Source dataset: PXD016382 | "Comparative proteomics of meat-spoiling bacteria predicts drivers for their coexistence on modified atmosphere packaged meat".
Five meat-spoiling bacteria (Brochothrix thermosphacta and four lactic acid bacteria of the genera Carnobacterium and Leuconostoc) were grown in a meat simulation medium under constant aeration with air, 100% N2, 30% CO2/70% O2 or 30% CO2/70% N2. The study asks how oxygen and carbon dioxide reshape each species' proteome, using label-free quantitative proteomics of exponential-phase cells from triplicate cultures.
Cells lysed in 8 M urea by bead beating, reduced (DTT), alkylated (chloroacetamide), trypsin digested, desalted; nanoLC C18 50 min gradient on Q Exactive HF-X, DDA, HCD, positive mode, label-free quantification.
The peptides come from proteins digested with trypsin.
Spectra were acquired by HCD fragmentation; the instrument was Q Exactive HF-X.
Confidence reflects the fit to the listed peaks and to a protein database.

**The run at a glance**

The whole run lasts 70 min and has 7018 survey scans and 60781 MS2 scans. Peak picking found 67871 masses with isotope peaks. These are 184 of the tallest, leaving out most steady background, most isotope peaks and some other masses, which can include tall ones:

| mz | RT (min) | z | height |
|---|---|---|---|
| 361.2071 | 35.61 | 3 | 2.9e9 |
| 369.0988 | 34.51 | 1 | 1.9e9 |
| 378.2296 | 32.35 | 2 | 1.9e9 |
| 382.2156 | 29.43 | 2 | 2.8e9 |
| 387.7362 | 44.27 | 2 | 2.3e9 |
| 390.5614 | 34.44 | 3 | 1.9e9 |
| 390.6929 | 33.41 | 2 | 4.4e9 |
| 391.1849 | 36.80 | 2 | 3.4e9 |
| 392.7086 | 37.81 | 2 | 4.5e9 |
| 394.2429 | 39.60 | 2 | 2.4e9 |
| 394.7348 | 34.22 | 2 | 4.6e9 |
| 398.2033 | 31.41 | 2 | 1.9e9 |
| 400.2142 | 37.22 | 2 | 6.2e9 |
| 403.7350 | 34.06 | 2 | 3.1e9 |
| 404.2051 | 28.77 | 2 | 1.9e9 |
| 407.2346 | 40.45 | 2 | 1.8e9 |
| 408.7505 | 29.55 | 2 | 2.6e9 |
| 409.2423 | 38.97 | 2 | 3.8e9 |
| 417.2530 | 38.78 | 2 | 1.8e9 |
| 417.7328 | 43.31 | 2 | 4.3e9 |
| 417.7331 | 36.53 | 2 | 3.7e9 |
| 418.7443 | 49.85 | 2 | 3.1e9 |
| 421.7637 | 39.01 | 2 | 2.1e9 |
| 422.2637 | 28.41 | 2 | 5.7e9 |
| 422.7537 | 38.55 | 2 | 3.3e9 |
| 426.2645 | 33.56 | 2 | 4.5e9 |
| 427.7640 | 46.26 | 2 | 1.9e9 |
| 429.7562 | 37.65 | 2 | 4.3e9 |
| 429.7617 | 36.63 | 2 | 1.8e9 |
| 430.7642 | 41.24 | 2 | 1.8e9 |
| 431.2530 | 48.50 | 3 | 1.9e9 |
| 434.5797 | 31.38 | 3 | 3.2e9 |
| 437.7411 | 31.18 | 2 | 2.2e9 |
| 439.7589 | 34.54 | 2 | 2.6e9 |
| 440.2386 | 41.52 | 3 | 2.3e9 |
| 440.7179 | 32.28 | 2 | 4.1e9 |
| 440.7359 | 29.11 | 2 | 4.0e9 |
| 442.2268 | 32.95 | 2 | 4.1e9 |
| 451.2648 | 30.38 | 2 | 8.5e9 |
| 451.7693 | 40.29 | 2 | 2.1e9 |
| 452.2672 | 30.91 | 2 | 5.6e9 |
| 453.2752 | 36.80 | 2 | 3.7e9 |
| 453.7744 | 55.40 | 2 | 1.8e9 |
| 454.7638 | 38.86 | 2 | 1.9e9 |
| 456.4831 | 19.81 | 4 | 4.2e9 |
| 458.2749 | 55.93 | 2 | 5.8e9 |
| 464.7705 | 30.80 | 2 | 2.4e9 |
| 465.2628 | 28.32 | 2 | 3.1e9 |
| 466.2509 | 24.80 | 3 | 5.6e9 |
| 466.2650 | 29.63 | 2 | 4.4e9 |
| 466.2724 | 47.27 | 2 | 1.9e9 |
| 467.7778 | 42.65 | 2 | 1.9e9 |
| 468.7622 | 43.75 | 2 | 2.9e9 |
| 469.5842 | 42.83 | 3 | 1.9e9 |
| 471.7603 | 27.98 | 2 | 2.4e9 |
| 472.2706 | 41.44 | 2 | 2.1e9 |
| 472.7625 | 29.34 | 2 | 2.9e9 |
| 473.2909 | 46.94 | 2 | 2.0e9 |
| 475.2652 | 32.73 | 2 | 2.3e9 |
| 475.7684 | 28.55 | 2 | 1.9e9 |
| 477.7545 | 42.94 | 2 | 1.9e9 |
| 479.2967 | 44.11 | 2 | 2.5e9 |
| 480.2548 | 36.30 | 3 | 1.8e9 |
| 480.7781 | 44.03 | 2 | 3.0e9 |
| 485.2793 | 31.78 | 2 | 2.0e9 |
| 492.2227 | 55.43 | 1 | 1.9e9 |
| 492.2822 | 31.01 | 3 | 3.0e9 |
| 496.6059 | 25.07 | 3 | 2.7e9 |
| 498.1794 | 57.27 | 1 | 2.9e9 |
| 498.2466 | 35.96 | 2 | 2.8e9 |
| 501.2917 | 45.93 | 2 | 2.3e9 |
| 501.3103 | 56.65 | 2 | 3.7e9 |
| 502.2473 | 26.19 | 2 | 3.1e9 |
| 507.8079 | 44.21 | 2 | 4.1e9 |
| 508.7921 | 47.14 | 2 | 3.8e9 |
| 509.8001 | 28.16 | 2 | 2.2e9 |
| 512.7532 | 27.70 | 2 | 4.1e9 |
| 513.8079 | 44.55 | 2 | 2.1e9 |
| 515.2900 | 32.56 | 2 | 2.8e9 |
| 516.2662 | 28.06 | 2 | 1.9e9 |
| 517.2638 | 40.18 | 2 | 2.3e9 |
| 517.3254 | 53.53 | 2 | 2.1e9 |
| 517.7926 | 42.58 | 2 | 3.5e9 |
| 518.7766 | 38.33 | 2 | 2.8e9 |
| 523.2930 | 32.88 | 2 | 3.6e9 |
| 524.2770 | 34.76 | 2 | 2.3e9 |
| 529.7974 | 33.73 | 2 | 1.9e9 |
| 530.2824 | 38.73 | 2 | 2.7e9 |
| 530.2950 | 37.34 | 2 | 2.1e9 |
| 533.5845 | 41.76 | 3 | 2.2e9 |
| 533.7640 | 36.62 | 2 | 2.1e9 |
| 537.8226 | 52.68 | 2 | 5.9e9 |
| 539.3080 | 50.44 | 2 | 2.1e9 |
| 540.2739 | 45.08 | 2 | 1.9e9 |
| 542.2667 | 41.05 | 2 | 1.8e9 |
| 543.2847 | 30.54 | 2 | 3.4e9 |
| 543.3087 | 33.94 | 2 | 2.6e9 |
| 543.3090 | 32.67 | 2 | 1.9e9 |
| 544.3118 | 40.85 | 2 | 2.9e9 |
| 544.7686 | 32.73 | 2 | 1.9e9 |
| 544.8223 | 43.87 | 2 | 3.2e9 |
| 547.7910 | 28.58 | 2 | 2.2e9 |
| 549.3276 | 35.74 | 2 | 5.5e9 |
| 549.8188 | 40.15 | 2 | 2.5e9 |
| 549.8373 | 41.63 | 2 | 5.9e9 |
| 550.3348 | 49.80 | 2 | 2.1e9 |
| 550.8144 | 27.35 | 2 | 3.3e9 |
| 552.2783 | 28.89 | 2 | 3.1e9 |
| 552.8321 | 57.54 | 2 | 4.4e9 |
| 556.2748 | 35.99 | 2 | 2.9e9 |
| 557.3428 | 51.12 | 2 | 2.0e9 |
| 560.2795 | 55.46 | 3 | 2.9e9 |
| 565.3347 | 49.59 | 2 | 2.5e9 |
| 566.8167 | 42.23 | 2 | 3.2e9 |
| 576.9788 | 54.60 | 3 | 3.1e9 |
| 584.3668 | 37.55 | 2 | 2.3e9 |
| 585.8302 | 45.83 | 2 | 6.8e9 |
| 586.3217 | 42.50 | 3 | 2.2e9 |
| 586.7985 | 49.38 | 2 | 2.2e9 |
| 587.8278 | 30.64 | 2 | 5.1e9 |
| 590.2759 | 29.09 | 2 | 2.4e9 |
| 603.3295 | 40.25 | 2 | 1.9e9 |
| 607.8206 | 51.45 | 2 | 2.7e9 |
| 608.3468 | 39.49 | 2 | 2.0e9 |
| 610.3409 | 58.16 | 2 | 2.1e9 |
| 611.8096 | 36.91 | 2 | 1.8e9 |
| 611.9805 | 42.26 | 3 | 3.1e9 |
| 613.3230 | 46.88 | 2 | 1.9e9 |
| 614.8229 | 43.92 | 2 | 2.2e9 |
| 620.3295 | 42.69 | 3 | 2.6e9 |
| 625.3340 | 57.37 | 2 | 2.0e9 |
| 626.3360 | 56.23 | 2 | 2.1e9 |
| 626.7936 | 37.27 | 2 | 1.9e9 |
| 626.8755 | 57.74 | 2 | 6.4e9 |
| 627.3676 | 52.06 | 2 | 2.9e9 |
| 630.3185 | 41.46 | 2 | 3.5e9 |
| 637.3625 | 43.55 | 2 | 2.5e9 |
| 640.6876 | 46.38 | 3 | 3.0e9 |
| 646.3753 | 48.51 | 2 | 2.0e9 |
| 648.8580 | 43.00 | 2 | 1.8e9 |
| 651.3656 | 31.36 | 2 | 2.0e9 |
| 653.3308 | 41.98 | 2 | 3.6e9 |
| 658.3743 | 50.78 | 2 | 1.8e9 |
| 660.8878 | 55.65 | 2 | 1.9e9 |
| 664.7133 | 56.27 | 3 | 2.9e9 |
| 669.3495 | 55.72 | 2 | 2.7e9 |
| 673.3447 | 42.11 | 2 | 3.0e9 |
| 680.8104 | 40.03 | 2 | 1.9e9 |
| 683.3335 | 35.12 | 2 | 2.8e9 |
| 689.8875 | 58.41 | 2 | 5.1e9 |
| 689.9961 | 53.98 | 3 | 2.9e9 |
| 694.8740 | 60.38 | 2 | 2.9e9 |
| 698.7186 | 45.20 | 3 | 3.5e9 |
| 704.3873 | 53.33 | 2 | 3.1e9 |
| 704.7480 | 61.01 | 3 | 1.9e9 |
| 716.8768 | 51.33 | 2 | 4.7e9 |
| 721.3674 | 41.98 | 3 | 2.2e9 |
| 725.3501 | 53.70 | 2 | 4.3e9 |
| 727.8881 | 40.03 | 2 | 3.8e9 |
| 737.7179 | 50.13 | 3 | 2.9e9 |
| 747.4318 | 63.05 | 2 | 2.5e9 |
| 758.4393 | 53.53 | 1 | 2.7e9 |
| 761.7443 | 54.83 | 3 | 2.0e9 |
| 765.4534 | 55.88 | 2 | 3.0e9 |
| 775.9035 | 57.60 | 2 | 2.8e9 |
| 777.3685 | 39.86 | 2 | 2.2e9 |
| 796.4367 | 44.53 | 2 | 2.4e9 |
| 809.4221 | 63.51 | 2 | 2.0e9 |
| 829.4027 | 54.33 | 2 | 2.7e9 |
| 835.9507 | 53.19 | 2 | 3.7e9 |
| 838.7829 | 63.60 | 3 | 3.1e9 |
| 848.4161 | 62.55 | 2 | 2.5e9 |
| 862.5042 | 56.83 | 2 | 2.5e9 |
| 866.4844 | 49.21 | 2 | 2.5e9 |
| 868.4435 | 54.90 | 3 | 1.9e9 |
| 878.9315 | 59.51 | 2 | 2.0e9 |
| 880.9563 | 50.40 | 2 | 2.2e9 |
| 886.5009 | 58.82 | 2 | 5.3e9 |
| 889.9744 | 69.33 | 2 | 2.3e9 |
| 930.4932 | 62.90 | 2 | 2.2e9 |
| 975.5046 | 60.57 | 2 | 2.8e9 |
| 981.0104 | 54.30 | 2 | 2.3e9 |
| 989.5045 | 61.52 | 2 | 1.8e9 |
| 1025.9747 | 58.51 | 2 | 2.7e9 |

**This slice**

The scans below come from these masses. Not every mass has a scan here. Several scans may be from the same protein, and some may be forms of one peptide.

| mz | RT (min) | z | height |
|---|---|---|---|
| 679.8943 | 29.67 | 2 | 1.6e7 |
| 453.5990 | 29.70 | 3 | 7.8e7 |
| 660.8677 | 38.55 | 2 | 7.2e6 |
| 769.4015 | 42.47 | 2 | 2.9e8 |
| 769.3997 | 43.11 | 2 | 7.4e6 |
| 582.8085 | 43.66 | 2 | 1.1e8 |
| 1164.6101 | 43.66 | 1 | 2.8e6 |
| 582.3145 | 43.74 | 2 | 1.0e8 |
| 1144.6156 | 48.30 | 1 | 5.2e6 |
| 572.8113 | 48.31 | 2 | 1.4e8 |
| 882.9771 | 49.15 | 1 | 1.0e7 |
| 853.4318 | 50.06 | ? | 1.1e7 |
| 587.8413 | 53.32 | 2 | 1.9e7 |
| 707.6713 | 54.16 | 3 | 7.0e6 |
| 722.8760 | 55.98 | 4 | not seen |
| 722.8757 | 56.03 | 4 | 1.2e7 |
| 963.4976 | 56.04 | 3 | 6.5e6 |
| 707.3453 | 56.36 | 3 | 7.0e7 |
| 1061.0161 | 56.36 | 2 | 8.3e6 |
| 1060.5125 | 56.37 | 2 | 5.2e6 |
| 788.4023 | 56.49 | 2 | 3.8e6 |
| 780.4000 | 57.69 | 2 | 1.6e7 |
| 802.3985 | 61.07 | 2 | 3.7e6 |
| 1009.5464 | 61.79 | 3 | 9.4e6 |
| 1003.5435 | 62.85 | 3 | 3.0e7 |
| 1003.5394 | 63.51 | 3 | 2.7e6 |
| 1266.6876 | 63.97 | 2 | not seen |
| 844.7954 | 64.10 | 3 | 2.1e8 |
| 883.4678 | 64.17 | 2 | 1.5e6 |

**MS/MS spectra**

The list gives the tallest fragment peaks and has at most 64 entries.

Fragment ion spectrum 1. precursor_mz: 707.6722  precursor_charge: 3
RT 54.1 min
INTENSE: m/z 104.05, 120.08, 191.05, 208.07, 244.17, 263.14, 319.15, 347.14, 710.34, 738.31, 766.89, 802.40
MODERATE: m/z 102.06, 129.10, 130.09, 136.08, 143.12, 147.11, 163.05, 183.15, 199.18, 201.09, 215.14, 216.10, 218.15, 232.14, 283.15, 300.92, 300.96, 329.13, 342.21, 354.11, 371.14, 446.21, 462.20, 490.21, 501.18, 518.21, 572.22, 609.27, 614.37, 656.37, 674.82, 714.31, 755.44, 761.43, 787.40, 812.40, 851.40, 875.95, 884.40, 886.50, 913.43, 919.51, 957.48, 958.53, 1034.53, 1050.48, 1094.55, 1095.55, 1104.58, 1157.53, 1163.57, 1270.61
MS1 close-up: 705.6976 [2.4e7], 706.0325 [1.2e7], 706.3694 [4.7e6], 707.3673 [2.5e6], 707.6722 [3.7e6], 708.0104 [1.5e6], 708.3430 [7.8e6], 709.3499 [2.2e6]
Fragment ions: {"232.14": "y2", "462.20": "y4", "609.27": "y5", "738.31": "y6", "851.40": "y7", "812.40": "b7", "1157.53": "b10", "1270.61": "b11", "102.06": "Imm-E", "120.08": "Imm-F"}
Match: LFDEHGITN[+0.9840]EIIEFDDGR
Match probability: 85%
Could also be: none of these - 15%

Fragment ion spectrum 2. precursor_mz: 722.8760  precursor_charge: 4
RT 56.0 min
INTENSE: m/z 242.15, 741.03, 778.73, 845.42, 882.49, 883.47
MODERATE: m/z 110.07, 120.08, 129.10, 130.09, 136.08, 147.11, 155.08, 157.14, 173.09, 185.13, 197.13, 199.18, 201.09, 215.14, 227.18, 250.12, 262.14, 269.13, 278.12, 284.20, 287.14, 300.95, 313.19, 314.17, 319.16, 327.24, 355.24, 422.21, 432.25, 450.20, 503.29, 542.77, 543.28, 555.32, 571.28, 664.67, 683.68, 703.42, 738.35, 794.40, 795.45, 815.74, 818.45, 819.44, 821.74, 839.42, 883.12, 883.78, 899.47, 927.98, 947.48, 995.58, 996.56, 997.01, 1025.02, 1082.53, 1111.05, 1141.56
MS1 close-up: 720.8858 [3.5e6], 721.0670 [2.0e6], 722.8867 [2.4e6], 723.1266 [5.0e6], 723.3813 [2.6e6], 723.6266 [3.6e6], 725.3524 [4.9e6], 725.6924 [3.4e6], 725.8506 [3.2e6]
Fragment ions: {"147.11": "y1", "262.14": "y2", "319.16": "y3", "432.25": "y4", "503.29": "y5", "947.48": "y9", "542.77": "y10^2", "1141.56": "y11", "571.28": "y11^2", "794.40": "y15^2", "899.47": "y17^2", "927.98": "y18^2", "664.67": "y19^3", "1025.02": "y20^2", "683.68": "y20^3", "1082.53": "y21^2", "1111.05": "y22^2", "741.03": "y22^3", "778.73": "y23^3", "821.74": "y24^3", "845.42": "y25^3", "883.12": "y26^3", "242.15": "b3", "355.24": "b4", "555.32": "b6", "129.10": "y1-18", "130.09": "y1-17", "327.24": "a4", "155.08": "int(GP)", "157.14": "int(IA-28)", "173.09": "int(AE-28)", "185.13": "int(IA)", "199.18": "int(LI-28)", "201.09": "int(AE)", "227.18": "int(LI)", "284.20": "int(GLI)", "314.17": "int(IAE)", "110.07": "Imm-H", "120.08": "Imm-F", "543.28": "y10^2 13C"}
Match: AGLIAEIGN[+0.9840]GHGPILAFDGHEDTVALGDK
Match probability: 98%
Could also be: n/a

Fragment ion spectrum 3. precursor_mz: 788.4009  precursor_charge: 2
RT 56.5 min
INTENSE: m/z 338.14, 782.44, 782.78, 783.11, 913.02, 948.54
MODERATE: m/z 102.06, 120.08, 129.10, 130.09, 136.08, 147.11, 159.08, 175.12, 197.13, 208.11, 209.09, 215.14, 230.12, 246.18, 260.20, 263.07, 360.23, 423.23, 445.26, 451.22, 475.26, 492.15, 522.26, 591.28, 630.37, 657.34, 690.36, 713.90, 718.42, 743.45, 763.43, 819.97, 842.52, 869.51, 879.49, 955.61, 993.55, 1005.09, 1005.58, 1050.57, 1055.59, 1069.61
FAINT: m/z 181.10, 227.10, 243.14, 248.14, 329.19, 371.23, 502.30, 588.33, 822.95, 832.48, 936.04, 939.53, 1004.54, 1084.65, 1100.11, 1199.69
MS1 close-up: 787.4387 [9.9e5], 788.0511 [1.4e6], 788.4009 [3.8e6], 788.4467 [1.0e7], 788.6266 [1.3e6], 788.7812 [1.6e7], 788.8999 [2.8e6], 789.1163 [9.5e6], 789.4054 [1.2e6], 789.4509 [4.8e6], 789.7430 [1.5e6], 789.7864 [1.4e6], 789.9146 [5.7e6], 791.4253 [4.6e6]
Fragment ions: {"175.12": "y1", "502.30": "y4", "630.37": "y5", "743.45": "y6", "842.52": "y7", "955.61": "y8", "1084.65": "y9", "1199.69": "y10", "263.07": "b2", "492.15": "b4", "102.06": "Imm-E"}
Match: M[+15.9949]DNDELVLQDLVR
Match probability: 90%
Could also be: n/a

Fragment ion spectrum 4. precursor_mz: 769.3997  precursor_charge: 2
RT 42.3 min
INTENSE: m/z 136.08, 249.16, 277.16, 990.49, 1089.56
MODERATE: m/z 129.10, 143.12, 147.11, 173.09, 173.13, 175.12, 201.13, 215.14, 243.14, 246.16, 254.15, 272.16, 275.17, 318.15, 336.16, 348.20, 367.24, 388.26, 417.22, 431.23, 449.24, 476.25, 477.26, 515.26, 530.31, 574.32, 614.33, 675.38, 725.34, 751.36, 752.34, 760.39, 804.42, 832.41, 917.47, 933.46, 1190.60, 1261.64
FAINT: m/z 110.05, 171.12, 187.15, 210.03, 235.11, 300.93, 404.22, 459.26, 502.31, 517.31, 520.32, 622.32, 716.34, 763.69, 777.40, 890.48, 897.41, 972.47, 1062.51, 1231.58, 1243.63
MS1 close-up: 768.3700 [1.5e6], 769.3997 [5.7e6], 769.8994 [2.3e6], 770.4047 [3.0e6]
Fragment ions: {"147.11": "y1", "275.17": "y3", "388.26": "y4", "517.31": "y5", "574.32": "y6", "675.38": "y7", "804.42": "y8", "933.46": "y9", "990.49": "y10", "1089.56": "y11", "1190.60": "y12", "1261.64": "y13", "277.16": "b2", "348.20": "b3", "449.24": "b4", "129.10": "y1-18", "201.13": "y2-17", "972.47": "y10-18", "1243.63": "y13-18", "622.32": "y13-18^2", "431.23": "b4-18", "530.31": "b5-18", "249.16": "a2", "760.39": "precursor-18^2", "143.12": "int(LG-28)", "171.12": "int(LG)", "173.09": "int(AT)", "215.14": "int(EL-28)", "235.11": "int(YA)", "243.14": "int(EL)", "254.15": "int(ATV-18)", "272.16": "int(ATV)", "318.15": "int(YAT-18)", "336.16": "int(YAT)", "136.08": "Imm-Y"}
Match: LYATVGEETGELGAK
Match probability: 99%
Could also be: n/a

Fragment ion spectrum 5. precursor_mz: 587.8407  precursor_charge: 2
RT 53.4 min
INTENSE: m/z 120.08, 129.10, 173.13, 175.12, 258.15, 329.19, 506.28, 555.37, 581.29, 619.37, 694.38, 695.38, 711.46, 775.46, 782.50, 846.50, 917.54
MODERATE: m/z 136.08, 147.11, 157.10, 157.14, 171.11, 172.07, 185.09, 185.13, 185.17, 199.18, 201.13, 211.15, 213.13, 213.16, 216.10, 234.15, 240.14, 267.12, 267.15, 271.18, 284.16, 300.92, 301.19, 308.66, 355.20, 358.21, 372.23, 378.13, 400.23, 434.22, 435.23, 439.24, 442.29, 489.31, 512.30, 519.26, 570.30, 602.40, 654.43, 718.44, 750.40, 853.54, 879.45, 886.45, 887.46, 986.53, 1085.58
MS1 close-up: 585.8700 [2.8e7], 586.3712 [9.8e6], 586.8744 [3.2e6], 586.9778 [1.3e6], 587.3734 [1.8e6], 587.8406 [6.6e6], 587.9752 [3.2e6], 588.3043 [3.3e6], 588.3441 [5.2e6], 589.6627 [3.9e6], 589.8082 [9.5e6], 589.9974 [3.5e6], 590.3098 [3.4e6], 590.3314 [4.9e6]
Fragment ions: {"175.12": "y1", "506.28": "y4", "619.37": "y5", "718.44": "y6", "775.46": "y7", "846.50": "y8", "917.54": "y9", "258.15": "b3", "329.19": "b4", "400.23": "b5", "271.18": "y2-17", "555.37": "y5-64", "654.43": "y6-64", "711.46": "y7-64", "782.50": "y8-64", "853.54": "y9-64", "240.14": "b3-18", "439.24": "b6-18", "301.19": "a4"}
Match: SGLAAGVLAM[+15.9949]IR
Match probability: 99%
Could also be: n/a

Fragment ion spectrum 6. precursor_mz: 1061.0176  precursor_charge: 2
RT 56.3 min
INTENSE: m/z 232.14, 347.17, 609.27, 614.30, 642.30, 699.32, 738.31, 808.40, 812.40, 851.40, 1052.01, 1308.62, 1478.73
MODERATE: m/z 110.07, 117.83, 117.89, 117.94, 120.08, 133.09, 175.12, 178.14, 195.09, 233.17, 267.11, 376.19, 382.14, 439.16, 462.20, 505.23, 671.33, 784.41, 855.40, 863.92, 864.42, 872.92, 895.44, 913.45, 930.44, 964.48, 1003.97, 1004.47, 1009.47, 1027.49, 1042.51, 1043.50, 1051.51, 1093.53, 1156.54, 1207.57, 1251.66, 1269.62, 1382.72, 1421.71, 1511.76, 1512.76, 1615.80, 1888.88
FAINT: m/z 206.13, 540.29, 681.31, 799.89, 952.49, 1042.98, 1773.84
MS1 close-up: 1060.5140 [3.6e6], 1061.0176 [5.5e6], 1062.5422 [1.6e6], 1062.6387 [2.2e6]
Fragment ions: {"175.12": "y1", "232.14": "y2", "347.17": "y3", "462.20": "y4", "609.27": "y5", "738.31": "y6", "851.40": "y7", "964.48": "y8", "1093.53": "y9", "1207.57": "y10", "1308.62": "y11", "1421.71": "y12", "1478.73": "y13", "1615.80": "y14", "808.40": "y14^2", "872.92": "y15^2", "930.44": "y16^2", "1003.97": "y17^2", "376.19": "b3", "505.23": "b4", "642.30": "b5", "699.32": "b6", "812.40": "b7", "913.45": "b8", "1027.49": "b9", "1156.54": "b10", "1269.62": "b11", "1382.72": "b12", "1511.76": "b13", "1773.84": "b15", "1888.88": "b16", "799.89": "y14-17^2", "863.92": "y15-18^2", "864.42": "y15-17^2", "681.31": "b6-18", "895.44": "b8-18", "233.17": "a2", "614.30": "a5", "671.33": "a6", "784.41": "a7", "1051.51": "precursor-18^2", "1052.01": "precursor-17^2", "195.09": "int(HG)", "267.11": "int(EH)", "382.14": "int(DEH)", "439.16": "int(DEHG)", "110.07": "Imm-H", "120.08": "Imm-F", "1004.47": "y17^2 13C", "1512.76": "b13 13C"}
Match: LFDEHGITNEIIEFDDGR as its M+1 isotope
Match probability: 99%
Could also be: n/a

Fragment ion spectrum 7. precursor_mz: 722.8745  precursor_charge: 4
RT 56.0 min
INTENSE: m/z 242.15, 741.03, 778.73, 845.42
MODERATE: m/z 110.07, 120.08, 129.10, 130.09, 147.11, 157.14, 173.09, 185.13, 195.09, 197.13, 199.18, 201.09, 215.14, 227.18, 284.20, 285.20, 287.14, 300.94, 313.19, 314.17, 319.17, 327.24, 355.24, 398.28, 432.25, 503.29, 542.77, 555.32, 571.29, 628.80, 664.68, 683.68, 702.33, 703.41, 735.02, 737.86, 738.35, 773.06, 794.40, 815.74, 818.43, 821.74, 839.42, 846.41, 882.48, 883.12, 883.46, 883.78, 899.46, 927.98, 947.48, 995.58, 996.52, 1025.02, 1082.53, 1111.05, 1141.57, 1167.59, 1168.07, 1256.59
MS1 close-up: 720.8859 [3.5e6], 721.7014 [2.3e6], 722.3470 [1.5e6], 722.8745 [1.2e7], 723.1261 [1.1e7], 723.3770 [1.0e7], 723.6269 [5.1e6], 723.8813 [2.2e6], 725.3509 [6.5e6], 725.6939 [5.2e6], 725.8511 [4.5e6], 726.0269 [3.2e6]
The same precursor as scan 2 and at about the same time. Recurring here: that scan's y20^3, y21^2, y22^2, y22^3, y23^3, y24^3, y25^3 and y26^3.
Fragment ions: {"147.11": "y1", "319.17": "y3", "432.25": "y4", "503.29": "y5", "703.41": "y7", "818.43": "y8", "947.48": "y9", "542.77": "y10^2", "1141.57": "y11", "571.29": "y11^2", "1256.59": "y12", "628.80": "y12^2", "702.33": "y13^2", "737.86": "y14^2", "794.40": "y15^2", "899.46": "y17^2", "927.98": "y18^2", "996.52": "y19^2", "664.68": "y19^3", "1025.02": "y20^2", "683.68": "y20^3", "1082.53": "y21^2", "1111.05": "y22^2", "741.03": "y22^3", "1167.59": "y23^2", "778.73": "y23^3", "821.74": "y24^3", "845.42": "y25^3", "883.12": "y26^3", "242.15": "b3", "355.24": "b4", "555.32": "b6", "129.10": "y1-18", "130.09": "y1-17", "327.24": "a4", "157.14": "int(IA-28)", "173.09": "int(AE-28)", "185.13": "int(IA)", "195.09": "int(GH)", "199.18": "int(LI-28)", "201.09": "int(AE)", "227.18": "int(LI)", "284.20": "int(GLI)", "314.17": "int(IAE)", "110.07": "Imm-H", "120.08": "Imm-F", "738.35": "y14^2 13C", "883.46": "y26^3 13C"}
Match: AGLIAEIGN[+0.9840]GHGPILAFDGHEDTVALGDK
Match probability: 98%
Could also be: n/a

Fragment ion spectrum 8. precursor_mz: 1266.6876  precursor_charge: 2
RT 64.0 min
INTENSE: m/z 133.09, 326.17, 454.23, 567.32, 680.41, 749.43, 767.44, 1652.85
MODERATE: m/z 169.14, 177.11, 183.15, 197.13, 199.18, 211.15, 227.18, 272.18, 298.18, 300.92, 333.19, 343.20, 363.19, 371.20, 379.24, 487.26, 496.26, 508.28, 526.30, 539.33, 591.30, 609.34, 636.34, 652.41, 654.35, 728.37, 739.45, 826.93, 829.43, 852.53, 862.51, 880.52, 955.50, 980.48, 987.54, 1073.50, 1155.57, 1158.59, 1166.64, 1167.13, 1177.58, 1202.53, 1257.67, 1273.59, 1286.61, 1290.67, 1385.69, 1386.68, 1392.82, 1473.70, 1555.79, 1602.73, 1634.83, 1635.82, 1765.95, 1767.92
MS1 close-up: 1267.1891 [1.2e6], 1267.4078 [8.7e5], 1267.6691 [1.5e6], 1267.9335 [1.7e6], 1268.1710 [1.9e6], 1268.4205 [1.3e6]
Fragment ions: {"363.19": "y3", "591.30": "y5", "728.37": "y6", "955.50": "y8", "1155.57": "y10", "1286.61": "y11", "1385.69": "y12", "1555.79": "y14", "1652.85": "y15", "826.93": "y15^2", "1765.95": "y16", "1166.64": "y21^2", "298.18": "b3", "526.30": "b5", "654.35": "b6", "767.44": "b7", "880.52": "b8", "1634.83": "y15-18", "1635.82": "y15-17", "379.24": "b4-18", "508.28": "b5-18", "636.34": "b6-18", "749.43": "b7-18", "862.51": "b8-18", "739.45": "a7", "852.53": "a8", "1257.67": "precursor-18^2", "169.14": "int(PV-28)", "183.15": "int(LP-28)", "197.13": "int(PV)", "199.18": "int(LL-28)", "211.15": "int(LP)", "227.18": "int(LL)", "326.17": "int(PVE)", "371.20": "int(EQL)", "454.23": "int(PVEQ)", "567.32": "int(PVEQL)", "680.41": "int(PVEQLL)", "1386.68": "y12 13C"}
Match: SLPVEQLLPGIVMAENIHDISEK
Match probability: 99%
Could also be: n/a

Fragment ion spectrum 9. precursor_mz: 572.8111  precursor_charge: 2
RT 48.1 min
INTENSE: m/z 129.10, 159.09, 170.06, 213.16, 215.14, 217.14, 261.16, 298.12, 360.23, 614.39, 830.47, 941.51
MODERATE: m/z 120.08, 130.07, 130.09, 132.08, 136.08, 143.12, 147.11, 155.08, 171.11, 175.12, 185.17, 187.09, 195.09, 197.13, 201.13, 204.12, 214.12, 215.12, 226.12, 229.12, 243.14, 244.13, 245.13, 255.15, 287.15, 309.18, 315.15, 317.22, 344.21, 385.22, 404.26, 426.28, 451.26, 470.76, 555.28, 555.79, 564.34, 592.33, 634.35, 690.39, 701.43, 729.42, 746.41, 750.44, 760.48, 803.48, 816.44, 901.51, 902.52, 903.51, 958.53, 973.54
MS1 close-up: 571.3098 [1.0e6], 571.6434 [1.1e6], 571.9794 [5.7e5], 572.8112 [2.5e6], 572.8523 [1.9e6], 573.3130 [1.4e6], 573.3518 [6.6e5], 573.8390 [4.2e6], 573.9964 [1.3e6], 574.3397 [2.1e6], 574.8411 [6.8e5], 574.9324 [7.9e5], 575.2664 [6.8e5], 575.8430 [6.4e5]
Fragment ions: {"147.11": "y1", "317.22": "y3", "404.26": "y4", "614.39": "y6", "729.42": "y7", "830.47": "y8", "958.53": "y9", "315.15": "b2", "129.10": "y1-18", "130.09": "y1-17", "941.51": "y9-17", "470.76": "y9-18^2", "298.12": "b2-17", "287.15": "a2", "159.09": "Imm-W"}
Match: WQTDPLSGIK
Match probability: 99%
Could also be: n/a

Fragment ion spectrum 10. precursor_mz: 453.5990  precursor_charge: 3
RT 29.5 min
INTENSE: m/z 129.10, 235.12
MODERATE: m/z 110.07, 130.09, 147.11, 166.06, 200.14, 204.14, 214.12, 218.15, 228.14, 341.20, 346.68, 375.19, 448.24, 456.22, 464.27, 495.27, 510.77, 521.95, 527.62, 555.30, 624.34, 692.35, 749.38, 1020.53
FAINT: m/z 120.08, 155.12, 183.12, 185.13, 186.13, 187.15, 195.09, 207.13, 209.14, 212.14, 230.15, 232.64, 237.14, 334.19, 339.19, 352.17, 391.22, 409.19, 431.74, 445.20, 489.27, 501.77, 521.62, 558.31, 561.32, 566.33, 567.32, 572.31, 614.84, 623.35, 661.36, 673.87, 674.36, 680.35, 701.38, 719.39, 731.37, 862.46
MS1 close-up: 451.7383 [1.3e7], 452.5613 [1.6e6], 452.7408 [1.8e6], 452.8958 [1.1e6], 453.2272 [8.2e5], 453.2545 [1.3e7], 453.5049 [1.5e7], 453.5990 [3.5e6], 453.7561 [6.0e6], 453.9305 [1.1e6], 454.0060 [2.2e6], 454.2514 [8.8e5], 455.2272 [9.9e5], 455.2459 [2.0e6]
Fragment ions: {"147.11": "y1", "218.15": "y2", "623.35": "y12^2", "228.14": "b2", "129.10": "y1-18", "130.09": "y1-17", "614.84": "y12-17^2", "200.14": "a2"}
Match: INTTGKNEVAIAK
Match probability: 90%
Could also be: n/a

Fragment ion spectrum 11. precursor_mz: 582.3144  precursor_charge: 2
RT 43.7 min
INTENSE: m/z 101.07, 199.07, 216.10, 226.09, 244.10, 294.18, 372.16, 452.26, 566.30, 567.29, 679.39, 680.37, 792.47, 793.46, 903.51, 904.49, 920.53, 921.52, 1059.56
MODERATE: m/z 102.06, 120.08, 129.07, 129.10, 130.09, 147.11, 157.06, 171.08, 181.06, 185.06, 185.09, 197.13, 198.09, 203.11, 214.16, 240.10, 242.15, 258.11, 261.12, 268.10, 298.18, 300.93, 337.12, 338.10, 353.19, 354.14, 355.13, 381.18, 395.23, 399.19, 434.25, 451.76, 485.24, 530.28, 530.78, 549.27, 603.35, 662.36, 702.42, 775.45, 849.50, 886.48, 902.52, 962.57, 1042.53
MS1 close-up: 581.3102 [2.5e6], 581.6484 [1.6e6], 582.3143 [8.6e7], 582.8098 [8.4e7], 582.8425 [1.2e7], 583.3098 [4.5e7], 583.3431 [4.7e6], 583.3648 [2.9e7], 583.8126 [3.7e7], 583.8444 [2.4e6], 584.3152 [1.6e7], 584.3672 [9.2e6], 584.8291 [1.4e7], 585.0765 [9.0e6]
Fragment ions: {"147.11": "y1", "294.18": "y2", "395.23": "y3", "452.26": "y4", "566.30": "y5", "679.39": "y6", "792.47": "y7", "920.53": "y8", "244.10": "b2", "372.16": "b3", "485.24": "b4", "129.10": "y1-18", "130.09": "y1-17", "434.25": "y4-18", "549.27": "y5-17", "662.36": "y6-17", "775.45": "y7-17", "902.52": "y8-18", "903.51": "y8-17", "451.76": "y8-18^2", "226.09": "b2-18", "354.14": "b3-18", "355.13": "b3-17", "216.10": "a2", "214.16": "int(QL-28)", "240.10": "int(EQ-18)", "242.15": "int(QL)", "258.11": "int(EQ)", "101.07": "Imm-Q", "102.06": "Imm-E", "120.08": "Imm-F"}
Match: NEQLLNGTFK
Match probability: 99%
Could also be: n/a
Apparently also in the isolation window: TTIFVQSQIK, 2+, precursor 582.84. Ions: b2 203.11, y5 603.35, y6 702.42, y7 849.50, y8 962.57

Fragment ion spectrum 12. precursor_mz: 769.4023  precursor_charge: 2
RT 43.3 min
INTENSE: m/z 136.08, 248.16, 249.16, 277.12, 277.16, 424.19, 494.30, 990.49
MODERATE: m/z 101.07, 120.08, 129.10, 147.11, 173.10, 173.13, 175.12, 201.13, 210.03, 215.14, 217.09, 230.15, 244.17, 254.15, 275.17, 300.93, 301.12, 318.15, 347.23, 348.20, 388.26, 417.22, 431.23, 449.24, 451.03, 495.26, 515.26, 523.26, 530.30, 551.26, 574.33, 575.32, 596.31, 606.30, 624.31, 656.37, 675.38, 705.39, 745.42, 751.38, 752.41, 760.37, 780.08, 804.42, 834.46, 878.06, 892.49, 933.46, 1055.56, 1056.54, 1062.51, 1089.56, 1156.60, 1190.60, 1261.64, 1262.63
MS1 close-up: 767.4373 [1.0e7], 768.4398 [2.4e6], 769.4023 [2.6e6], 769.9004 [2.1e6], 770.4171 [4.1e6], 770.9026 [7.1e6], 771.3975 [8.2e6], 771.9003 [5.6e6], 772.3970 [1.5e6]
The same precursor as scan 4. The peaks in common include scan 4's y6, y7, y8, y9, y10, y11, y12 and y13.
Fragment ions: {"147.11": "y1", "275.17": "y3", "388.26": "y4", "574.33": "y6", "675.38": "y7", "804.42": "y8", "933.46": "y9", "990.49": "y10", "1089.56": "y11", "1190.60": "y12", "1261.64": "y13", "277.16": "b2", "348.20": "b3", "449.24": "b4", "129.10": "y1-18", "201.13": "y2-17", "431.23": "b4-18", "530.30": "b5-18", "249.16": "a2", "173.10": "int(AT)", "136.08": "Imm-Y"}
Match: LYATVGEETGELGAK
Match probability: 99%
Could also be: n/a

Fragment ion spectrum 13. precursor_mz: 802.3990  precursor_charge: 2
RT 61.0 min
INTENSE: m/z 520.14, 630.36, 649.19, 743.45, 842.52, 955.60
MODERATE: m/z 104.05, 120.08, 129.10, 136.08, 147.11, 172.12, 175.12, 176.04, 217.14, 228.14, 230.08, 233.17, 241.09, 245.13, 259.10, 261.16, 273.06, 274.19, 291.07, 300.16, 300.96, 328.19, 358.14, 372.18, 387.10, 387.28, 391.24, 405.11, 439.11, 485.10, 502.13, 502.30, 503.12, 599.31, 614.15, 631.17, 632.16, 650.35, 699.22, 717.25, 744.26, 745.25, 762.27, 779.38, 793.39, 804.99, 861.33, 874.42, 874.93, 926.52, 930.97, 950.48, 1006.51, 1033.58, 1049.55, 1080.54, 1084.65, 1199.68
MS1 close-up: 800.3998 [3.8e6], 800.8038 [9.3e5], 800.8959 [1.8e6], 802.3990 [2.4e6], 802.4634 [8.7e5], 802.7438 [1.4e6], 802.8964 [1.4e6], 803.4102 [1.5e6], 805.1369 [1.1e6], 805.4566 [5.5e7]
Relative to scan 3, the neutral mass is about 28.00 Da heavier. Shared peaks include scan 3's y1, y4, y5, y6, y7, y8, y9 and y10. Shifted by that mass: that scan's b2 to 291.07, b4 to 520.14.
Fragment ions: {"175.12": "y1", "274.19": "y2", "387.28": "y3", "502.30": "y4", "630.36": "y5", "743.45": "y6", "842.52": "y7", "955.60": "y8", "1084.65": "y9", "1199.68": "y10", "176.04": "b1", "291.07": "b2", "405.11": "b3", "520.14": "b4", "649.19": "b5", "762.27": "b6", "273.06": "b2-18", "387.10": "b3-18", "502.13": "b4-18", "503.12": "b4-17", "631.17": "b5-18", "632.16": "b5-17", "744.26": "b6-18", "745.25": "b6-17", "793.39": "precursor-18^2", "230.08": "int(DN)", "328.19": "int(DLV)", "104.05": "Imm-M"}
Match: [+27.9949]-M[+15.9949]DNDELVLQDLVR
Match probability: 50%
Could also be: none of these - 50%

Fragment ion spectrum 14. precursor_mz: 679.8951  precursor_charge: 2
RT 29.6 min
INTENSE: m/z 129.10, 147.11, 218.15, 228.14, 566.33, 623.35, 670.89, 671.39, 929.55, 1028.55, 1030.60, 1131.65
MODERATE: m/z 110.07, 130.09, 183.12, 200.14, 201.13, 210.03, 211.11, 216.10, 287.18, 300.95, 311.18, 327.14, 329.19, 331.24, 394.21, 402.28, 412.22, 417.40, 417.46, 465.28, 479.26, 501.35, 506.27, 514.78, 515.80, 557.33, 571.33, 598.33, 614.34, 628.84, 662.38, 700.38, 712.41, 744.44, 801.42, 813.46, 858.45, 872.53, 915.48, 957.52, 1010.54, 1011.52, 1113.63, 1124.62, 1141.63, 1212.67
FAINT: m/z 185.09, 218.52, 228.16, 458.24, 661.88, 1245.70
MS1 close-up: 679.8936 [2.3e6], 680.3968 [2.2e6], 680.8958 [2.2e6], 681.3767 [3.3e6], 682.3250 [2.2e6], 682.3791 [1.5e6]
Same neutral mass as scan 10, at another charge and at about the same time. Shared peaks include scan 10's b2, y1, y2 and y12^2.
Fragment ions: {"147.11": "y1", "218.15": "y2", "331.24": "y3", "402.28": "y4", "501.35": "y5", "744.44": "y7", "872.53": "y8", "929.55": "y9", "465.28": "y9^2", "1030.60": "y10", "515.80": "y10^2", "1131.65": "y11", "566.33": "y11^2", "1245.70": "y12", "623.35": "y12^2", "228.14": "b2", "329.19": "b3", "858.45": "b8", "957.52": "b9", "479.26": "b9^2", "1028.55": "b10", "514.78": "b10^2", "1141.63": "b11", "571.33": "b11^2", "1212.67": "b12", "129.10": "y1-18", "130.09": "y1-17", "201.13": "y2-17", "1113.63": "y11-18", "557.33": "y11-18^2", "614.34": "y12-18^2", "211.11": "b2-17", "311.18": "b3-18", "412.22": "b4-18", "598.33": "b6-17", "1010.54": "b10-18", "1011.52": "b10-17", "506.27": "b10-17^2", "200.14": "a2", "670.89": "precursor-18^2", "671.39": "precursor-17^2", "216.10": "int(NT)", "287.18": "int(TGK)"}
Match: INTTGKNEVAIAK
Match probability: 99%
Could also be: n/a

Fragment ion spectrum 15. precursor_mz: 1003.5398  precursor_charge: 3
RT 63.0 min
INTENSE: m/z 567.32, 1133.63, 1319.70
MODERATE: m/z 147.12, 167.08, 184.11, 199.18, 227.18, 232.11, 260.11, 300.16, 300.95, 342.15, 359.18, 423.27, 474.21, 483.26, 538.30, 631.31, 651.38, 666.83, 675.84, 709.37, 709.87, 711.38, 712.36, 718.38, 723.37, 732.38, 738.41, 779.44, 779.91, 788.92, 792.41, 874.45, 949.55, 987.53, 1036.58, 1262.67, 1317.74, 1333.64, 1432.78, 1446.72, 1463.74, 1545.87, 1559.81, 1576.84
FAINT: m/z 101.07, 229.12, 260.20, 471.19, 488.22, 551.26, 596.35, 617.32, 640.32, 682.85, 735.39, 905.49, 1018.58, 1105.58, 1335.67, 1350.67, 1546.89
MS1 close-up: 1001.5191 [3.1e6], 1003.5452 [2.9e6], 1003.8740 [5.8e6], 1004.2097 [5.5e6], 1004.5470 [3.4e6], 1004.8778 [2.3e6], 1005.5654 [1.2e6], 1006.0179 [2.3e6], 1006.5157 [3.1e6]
Fragment ions: {"147.12": "y1", "260.20": "y2", "423.27": "y3", "538.30": "y4", "651.38": "y5", "779.44": "y6", "949.55": "y8", "1036.58": "y9", "1133.63": "y10", "567.32": "y10^2", "1262.67": "y11", "1319.70": "y12", "1432.78": "y13", "1545.87": "y14", "260.11": "b2", "359.18": "b3", "488.22": "b4", "640.32": "b12^2", "1350.67": "b13", "675.84": "b13^2", "1463.74": "b14", "732.38": "b14^2", "1576.84": "b15", "788.92": "b15^2", "1018.58": "y9-18", "342.15": "b3-17", "471.19": "b4-17", "631.31": "b12-18^2", "1333.64": "b13-17", "666.83": "b13-18^2", "1446.72": "b14-17", "723.37": "b14-18^2", "1559.81": "b15-17", "779.91": "b15-18^2", "101.07": "a1", "232.11": "a2", "199.18": "int(LL-28)", "227.18": "int(LL)", "229.12": "int(VE)", "300.16": "int(VEA)", "483.26": "int(PSGIQ)"}
Match: QMVEAGLANHIDALLIGEPSGIQLDYIK
Match probability: 99%
Could also be: n/a

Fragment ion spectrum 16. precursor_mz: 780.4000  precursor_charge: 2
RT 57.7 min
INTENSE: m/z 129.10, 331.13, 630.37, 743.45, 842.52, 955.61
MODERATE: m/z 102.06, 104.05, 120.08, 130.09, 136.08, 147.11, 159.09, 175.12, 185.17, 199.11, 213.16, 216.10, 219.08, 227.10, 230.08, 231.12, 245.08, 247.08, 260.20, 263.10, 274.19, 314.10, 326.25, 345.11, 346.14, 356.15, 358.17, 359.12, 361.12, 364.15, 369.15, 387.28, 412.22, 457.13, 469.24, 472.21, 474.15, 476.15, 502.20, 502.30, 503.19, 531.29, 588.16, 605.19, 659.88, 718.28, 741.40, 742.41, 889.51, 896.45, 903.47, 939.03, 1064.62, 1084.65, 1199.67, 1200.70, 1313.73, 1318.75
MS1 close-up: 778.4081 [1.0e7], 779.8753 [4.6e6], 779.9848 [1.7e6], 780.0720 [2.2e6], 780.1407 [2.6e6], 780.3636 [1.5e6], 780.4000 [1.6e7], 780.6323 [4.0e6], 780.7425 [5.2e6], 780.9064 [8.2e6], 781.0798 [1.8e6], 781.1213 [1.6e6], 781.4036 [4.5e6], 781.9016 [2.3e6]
Compared with scan 3, the neutral mass is about 16.00 Da lighter. Recurring here: that scan's y1, y4, y5, y6, y7, y8, y9 and y10. Moved by the same mass: scan 3's b2 to 247.08, b4 to 476.15.
Fragment ions: {"175.12": "y1", "274.19": "y2", "387.28": "y3", "502.30": "y4", "630.37": "y5", "743.45": "y6", "842.52": "y7", "955.61": "y8", "1084.65": "y9", "1199.67": "y10", "1313.73": "y11", "247.08": "b2", "361.12": "b3", "476.15": "b4", "605.19": "b5", "718.28": "b6", "588.16": "b5-17", "219.08": "a2", "185.17": "int(LV-28)", "213.16": "int(LV)", "230.08": "int(DN)", "245.08": "int(DE)", "326.25": "int(LVL)", "345.11": "int(DND)", "358.17": "int(DEL)", "359.12": "int(NDE)", "472.21": "int(NDEL)", "474.15": "int(DNDE)", "102.06": "Imm-E", "104.05": "Imm-M"}
Match: MDNDELVLQDLVR
Match probability: 99%
Could also be: n/a

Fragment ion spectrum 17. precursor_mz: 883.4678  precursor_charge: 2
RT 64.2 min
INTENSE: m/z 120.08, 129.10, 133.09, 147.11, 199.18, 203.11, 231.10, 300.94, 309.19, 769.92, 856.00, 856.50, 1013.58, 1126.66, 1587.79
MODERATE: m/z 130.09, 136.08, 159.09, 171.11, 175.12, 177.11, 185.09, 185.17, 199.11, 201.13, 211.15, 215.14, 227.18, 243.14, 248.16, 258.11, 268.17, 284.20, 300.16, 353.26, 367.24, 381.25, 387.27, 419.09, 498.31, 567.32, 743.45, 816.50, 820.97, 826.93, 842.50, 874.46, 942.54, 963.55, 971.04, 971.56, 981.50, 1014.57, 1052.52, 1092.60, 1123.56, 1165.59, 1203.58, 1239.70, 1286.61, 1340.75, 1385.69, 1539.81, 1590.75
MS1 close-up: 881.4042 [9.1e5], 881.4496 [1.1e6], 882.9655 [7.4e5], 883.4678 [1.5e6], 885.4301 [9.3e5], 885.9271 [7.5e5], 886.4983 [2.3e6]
Relative to scan 8, the neutral mass is about 766.44 Da lighter. Recurring here: that scan's y11, y12 and y15^2.
Fragment ions: {"147.11": "y1", "1286.61": "y11", "1385.69": "y12", "826.93": "y15^2", "211.15": "b2", "268.17": "b3", "381.25": "b4", "129.10": "y1-18", "130.09": "y1-17", "353.26": "a4", "874.46": "precursor-18^2"}
Match: LPGIVMAENIHDISEK
Match probability: 60%
Could also be: none of these - 40%

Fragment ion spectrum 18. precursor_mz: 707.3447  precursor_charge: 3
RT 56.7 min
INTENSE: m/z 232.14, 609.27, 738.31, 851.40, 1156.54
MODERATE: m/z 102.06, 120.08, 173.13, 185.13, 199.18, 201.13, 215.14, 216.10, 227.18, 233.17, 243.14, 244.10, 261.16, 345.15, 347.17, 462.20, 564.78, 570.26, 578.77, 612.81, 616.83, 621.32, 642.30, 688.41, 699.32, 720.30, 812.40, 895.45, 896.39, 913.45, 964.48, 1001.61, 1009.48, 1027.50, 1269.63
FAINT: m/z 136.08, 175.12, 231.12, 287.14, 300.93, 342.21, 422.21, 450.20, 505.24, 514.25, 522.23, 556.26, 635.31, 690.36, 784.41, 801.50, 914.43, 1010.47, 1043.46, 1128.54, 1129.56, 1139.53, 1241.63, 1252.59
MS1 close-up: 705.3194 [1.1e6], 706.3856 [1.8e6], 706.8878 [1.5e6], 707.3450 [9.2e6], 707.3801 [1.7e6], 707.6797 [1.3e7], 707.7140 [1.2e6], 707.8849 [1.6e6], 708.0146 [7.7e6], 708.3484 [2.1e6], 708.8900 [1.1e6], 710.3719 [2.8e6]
Relative to scan 1, the neutral mass is about 0.98 Da lighter. The peaks in common include that scan's b7, y2, y4, y5, y6 and y7. Shifted by that mass: scan 1's b10 to 1156.54, b11 to 1269.63.
Fragment ions: {"175.12": "y1", "232.14": "y2", "347.17": "y3", "462.20": "y4", "609.27": "y5", "738.31": "y6", "851.40": "y7", "964.48": "y8", "261.16": "b2", "642.30": "b5", "699.32": "b6", "812.40": "b7", "913.45": "b8", "1027.50": "b9", "514.25": "b9^2", "1156.54": "b10", "578.77": "b10^2", "1269.63": "b11", "720.30": "y6-18", "895.45": "b8-18", "1009.48": "b9-18", "1010.47": "b9-17", "505.24": "b9-18^2", "570.26": "b10-17^2", "1252.59": "b11-17", "233.17": "a2", "784.41": "a7", "1128.54": "a10", "1241.63": "a11", "199.18": "int(II-28)", "215.14": "int(IT)", "216.10": "int(TN)", "227.18": "int(II)", "243.14": "int(EI)", "244.10": "int(NE)", "345.15": "int(TNE)", "102.06": "Imm-E", "120.08": "Imm-F"}
Match: LFDEHGITNEIIEFDDGR
Match probability: 99%
Could also be: n/a

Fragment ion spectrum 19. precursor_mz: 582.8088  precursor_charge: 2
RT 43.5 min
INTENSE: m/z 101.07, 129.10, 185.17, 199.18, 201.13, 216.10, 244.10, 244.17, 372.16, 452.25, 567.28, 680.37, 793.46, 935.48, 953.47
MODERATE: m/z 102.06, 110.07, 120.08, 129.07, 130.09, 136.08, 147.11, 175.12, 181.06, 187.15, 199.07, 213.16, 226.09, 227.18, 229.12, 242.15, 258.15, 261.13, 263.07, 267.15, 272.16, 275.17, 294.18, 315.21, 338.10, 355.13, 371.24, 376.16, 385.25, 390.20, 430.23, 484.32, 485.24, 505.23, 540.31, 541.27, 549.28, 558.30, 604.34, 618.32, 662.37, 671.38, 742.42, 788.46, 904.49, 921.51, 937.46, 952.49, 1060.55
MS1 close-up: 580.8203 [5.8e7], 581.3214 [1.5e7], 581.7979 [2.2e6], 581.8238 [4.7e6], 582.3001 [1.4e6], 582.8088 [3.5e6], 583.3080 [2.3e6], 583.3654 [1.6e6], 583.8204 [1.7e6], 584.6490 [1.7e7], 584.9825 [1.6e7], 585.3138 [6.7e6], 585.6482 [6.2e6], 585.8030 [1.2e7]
Relative to scan 11, the neutral mass is about 0.99 Da heavier. Shared peaks include that scan's b2, b3, b4, y1, y2 and y4. Moved by the same mass: that scan's y5 to 567.28, y6 to 680.37, y7 to 793.46, y8 to 921.51.
Fragment ions: {"147.11": "y1", "294.18": "y2", "452.25": "y4", "567.28": "y5", "680.37": "y6", "793.46": "y7", "921.51": "y8", "244.10": "b2", "372.16": "b3", "485.24": "b4", "129.10": "y1-18", "130.09": "y1-17", "662.37": "y6-18", "904.49": "y8-17", "226.09": "b2-18", "355.13": "b3-17", "216.10": "a2", "101.07": "Imm-Q", "102.06": "Imm-E", "120.08": "Imm-F"}
Match: NEQLLN[+0.9840]GTFK
Match probability: 99%
Could also be: n/a

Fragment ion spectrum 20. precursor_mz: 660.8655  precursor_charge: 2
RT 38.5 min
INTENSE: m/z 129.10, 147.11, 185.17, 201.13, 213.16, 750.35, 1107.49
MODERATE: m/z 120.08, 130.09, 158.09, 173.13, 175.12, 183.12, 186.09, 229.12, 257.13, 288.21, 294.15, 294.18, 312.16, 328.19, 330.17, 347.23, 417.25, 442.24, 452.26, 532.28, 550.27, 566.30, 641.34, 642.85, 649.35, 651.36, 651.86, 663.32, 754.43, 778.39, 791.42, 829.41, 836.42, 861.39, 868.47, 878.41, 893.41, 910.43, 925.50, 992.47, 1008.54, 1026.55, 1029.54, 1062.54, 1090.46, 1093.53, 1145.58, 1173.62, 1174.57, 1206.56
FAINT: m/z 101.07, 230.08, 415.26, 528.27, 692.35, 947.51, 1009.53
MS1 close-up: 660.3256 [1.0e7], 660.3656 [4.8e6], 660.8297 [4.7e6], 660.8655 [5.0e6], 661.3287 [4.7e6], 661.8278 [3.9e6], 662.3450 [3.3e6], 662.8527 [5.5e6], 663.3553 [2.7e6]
Fragment ions: {"147.11": "y1", "294.18": "y2", "452.26": "y4", "566.30": "y5", "528.27": "b4", "641.34": "b5", "754.43": "b6", "868.47": "b7", "925.50": "b8", "1026.55": "b9", "1173.62": "b10", "129.10": "y1-18", "130.09": "y1-17", "1008.54": "b9-18", "1009.53": "b9-17", "651.36": "precursor-18^2", "651.86": "precursor-17^2", "101.07": "Imm-Q", "120.08": "Imm-F"}
Match: RNEQLLNGTFK as its M+1 isotope
Match probability: 99%
Could also be: n/a

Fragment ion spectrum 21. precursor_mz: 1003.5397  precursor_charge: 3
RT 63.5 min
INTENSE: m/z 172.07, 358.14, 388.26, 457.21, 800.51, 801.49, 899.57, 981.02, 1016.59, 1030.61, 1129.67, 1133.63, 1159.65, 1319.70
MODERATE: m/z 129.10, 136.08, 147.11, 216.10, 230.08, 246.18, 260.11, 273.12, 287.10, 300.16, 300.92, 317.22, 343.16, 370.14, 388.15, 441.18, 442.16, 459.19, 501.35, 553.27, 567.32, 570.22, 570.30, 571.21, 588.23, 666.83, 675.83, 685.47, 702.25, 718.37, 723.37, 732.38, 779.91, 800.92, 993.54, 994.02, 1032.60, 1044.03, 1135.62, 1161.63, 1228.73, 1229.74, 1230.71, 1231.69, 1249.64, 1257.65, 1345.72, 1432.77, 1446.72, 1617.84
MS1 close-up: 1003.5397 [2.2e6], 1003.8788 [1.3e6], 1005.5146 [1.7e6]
Same precursor as scan 15. Recurring here: scan 15's b2, b13^2, b14^2, y1, y10, y10^2, y12 and y13.
Fragment ions: {"147.11": "y1", "1133.63": "y10", "567.32": "y10^2", "1319.70": "y12", "1432.77": "y13", "260.11": "b2", "675.83": "b13^2", "732.38": "b14^2", "129.10": "y1-18", "666.83": "b13-18^2", "1446.72": "b14-17", "723.37": "b14-18^2", "779.91": "b15-18^2", "300.16": "int(VEA)", "136.08": "Imm-Y"}
Match: QMVEAGLANHIDALLIGEPSGIQLDYIK
Match probability: 90%
Could also be: n/a

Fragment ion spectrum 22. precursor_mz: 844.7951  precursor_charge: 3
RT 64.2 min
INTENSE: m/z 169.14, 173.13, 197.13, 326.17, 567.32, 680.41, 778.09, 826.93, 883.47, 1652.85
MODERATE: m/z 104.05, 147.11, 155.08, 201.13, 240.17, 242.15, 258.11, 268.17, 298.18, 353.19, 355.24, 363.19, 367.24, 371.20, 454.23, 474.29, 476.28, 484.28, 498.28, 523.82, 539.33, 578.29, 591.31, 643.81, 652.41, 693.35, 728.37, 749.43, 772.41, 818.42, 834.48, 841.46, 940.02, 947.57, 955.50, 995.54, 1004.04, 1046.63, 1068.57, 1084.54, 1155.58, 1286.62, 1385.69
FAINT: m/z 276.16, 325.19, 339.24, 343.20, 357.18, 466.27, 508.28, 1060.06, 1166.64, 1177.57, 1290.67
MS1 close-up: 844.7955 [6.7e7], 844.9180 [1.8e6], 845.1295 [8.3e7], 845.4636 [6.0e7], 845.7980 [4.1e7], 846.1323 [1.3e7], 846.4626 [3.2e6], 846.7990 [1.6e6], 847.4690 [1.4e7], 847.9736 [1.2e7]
The same neutral mass as scan 8, at another charge and at about the same time. Recurring here: scan 8's y6, y8, y10, y11, y12, y15, y15^2 and y21^2.
Fragment ions: {"147.11": "y1", "276.16": "y2", "363.19": "y3", "476.28": "y4", "591.31": "y5", "728.37": "y6", "841.46": "y7", "955.50": "y8", "1084.54": "y9", "1155.58": "y10", "578.29": "y10^2", "1286.62": "y11", "643.81": "y11^2", "1385.69": "y12", "693.35": "y12^2", "1652.85": "y15", "826.93": "y15^2", "883.47": "y16^2", "940.02": "y17^2", "1004.04": "y18^2", "1068.57": "y19^2", "1166.64": "y21^2", "778.09": "y21^3", "201.13": "b2", "298.18": "b3", "818.42": "y15-17^2", "995.54": "y18-17^2", "1060.06": "y19-17^2", "508.28": "b5-18", "749.43": "b7-18", "173.13": "a2", "155.08": "int(PG)", "169.14": "int(PV-28)", "197.13": "int(PV)", "242.15": "int(QL)", "258.11": "int(EQ)", "268.17": "int(LPG)", "326.17": "int(PVE)", "353.19": "int(EQL-18)", "355.24": "int(QLL)", "357.18": "int(VEQ)", "367.24": "int(PGIV)", "371.20": "int(EQL)", "454.23": "int(PVEQ)", "484.28": "int(EQLL)", "498.28": "int(PGIVM)", "567.32": "int(PVEQL)", "680.41": "int(PVEQLL)", "104.05": "Imm-M"}
Match: SLPVEQLLPGIVMAENIHDISEK
Match probability: 99%
Could also be: n/a

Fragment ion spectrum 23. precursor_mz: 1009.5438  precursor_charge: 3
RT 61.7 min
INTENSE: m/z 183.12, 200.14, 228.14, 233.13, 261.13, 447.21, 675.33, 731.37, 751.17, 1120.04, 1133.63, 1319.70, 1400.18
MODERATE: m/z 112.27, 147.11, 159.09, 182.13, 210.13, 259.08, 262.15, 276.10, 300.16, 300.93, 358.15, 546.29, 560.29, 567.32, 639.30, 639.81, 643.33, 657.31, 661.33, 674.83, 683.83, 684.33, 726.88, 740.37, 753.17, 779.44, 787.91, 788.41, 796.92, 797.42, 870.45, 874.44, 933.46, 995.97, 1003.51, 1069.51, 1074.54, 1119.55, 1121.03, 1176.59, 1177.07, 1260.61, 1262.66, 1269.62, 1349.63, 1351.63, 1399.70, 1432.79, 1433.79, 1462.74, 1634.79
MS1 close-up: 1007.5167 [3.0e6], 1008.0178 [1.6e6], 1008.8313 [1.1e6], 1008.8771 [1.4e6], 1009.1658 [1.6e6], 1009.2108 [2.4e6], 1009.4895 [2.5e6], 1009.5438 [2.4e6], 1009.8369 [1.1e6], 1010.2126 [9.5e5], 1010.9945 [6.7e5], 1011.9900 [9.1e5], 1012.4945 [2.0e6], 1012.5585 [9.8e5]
Fragment ions: {"147.11": "y1", "779.44": "y6", "1133.63": "y10", "567.32": "y10^2", "1319.70": "y12", "1432.79": "y13", "276.10": "b2", "683.83": "b13^2", "740.37": "b14^2", "796.92": "b15^2", "259.08": "b2-17", "358.15": "b3-17", "1003.51": "b10-64", "639.30": "b12-18^2", "639.81": "b12-17^2", "1349.63": "b13-17", "674.83": "b13-18^2", "675.33": "b13-17^2", "731.37": "b14-18^2", "787.91": "b15-18^2", "788.41": "b15-17^2", "300.16": "int(VEA)", "684.33": "b13^2 13C", "797.42": "b15^2 13C", "1433.79": "y13 13C"}
Match: QM[+15.9949]VEAGLANHIDALLIGEPSGIQLDYIK as its M+2 isotope
Match probability: 90%
Could also be: n/a

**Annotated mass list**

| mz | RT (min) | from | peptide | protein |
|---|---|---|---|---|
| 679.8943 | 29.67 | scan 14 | INTTGKNEVAIAK | ArgE/DapE family deacylase (A0AB35FXL8) |
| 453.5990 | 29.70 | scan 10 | INTTGKNEVAIAK | ArgE/DapE family deacylase (A0AB35FXL8) |
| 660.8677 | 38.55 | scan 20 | RNEQLLNGTFK as its M+1 isotope | ArgE/DapE family deacylase (A0AB35FXL8) |
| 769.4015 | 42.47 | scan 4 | LYATVGEETGELGAK | ArgE/DapE family deacylase (A0AB35FXL8) |
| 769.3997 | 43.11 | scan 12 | LYATVGEETGELGAK | ArgE/DapE family deacylase (A0AB35FXL8) |
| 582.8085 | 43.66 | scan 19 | NEQLLN[+0.9840]GTFK | ArgE/DapE family deacylase (A0AB35FXL8) |
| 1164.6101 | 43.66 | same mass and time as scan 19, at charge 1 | NEQLLN[+0.9840]GTFK | ArgE/DapE family deacylase (A0AB35FXL8) |
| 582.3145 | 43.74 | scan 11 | NEQLLNGTFK | ArgE/DapE family deacylase (A0AB35FXL8) |
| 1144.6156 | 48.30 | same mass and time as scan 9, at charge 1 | WQTDPLSGIK | ArgE/DapE family deacylase (A0AB35FXL8) |
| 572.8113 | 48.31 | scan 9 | WQTDPLSGIK | ArgE/DapE family deacylase (A0AB35FXL8) |
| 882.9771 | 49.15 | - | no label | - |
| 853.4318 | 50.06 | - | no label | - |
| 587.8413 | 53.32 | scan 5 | SGLAAGVLAM[+15.9949]IR | ArgE/DapE family deacylase (A0AB35FXL8) |
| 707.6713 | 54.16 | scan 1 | LFDEHGITN[+0.9840]EIIEFDDGR | ArgE/DapE family deacylase (A0AB35FXL8) |
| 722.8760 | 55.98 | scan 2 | AGLIAEIGN[+0.9840]GHGPILAFDGHEDTVALGDK | ArgE/DapE family deacylase (A0AB35FXL8) |
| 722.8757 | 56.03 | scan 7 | AGLIAEIGN[+0.9840]GHGPILAFDGHEDTVALGDK | ArgE/DapE family deacylase (A0AB35FXL8) |
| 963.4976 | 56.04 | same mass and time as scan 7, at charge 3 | AGLIAEIGN[+0.9840]GHGPILAFDGHEDTVALGDK | ArgE/DapE family deacylase (A0AB35FXL8) |
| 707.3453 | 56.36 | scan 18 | LFDEHGITNEIIEFDDGR | ArgE/DapE family deacylase (A0AB35FXL8) |
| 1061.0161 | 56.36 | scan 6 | LFDEHGITNEIIEFDDGR as its M+1 isotope | ArgE/DapE family deacylase (A0AB35FXL8) |
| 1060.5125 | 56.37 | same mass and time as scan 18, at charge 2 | LFDEHGITNEIIEFDDGR | ArgE/DapE family deacylase (A0AB35FXL8) |
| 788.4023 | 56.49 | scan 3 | M[+15.9949]DNDELVLQDLVR | ArgE/DapE family deacylase (A0AB35FXL8) |
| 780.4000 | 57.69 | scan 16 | MDNDELVLQDLVR | ArgE/DapE family deacylase (A0AB35FXL8) |
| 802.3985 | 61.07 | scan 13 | [+27.9949]-M[+15.9949]DNDELVLQDLVR (uncertain) | ArgE/DapE family deacylase (A0AB35FXL8), if the peptide is right |
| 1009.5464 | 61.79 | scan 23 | QM[+15.9949]VEAGLANHIDALLIGEPSGIQLDYIK as its M+2 isotope | ArgE/DapE family deacylase (A0AB35FXL8) |
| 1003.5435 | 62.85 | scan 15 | QMVEAGLANHIDALLIGEPSGIQLDYIK | ArgE/DapE family deacylase (A0AB35FXL8) |
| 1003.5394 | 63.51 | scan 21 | QMVEAGLANHIDALLIGEPSGIQLDYIK | ArgE/DapE family deacylase (A0AB35FXL8) |
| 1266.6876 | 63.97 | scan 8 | SLPVEQLLPGIVMAENIHDISEK | ArgE/DapE family deacylase (A0AB35FXL8) |
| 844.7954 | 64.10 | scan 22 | SLPVEQLLPGIVMAENIHDISEK | ArgE/DapE family deacylase (A0AB35FXL8) |
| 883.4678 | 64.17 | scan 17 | LPGIVMAENIHDISEK (uncertain) | ArgE/DapE family deacylase (A0AB35FXL8), if the peptide is right |

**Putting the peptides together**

- Scans 1, 2, 3, 4, 5, 6, 7, 8, 9, 10, 11, 12, 14, 15, 16, 18, 19, 20, 21, 22 and 23: 11 peptides of ArgE/DapE family deacylase (KII88_01210, A0AB35FXL8). These scans cover residues 1-26, 31-77, 80-89, 104-115 and 118-194 of its 414 residues. Scans 13 and 17 may belong here too.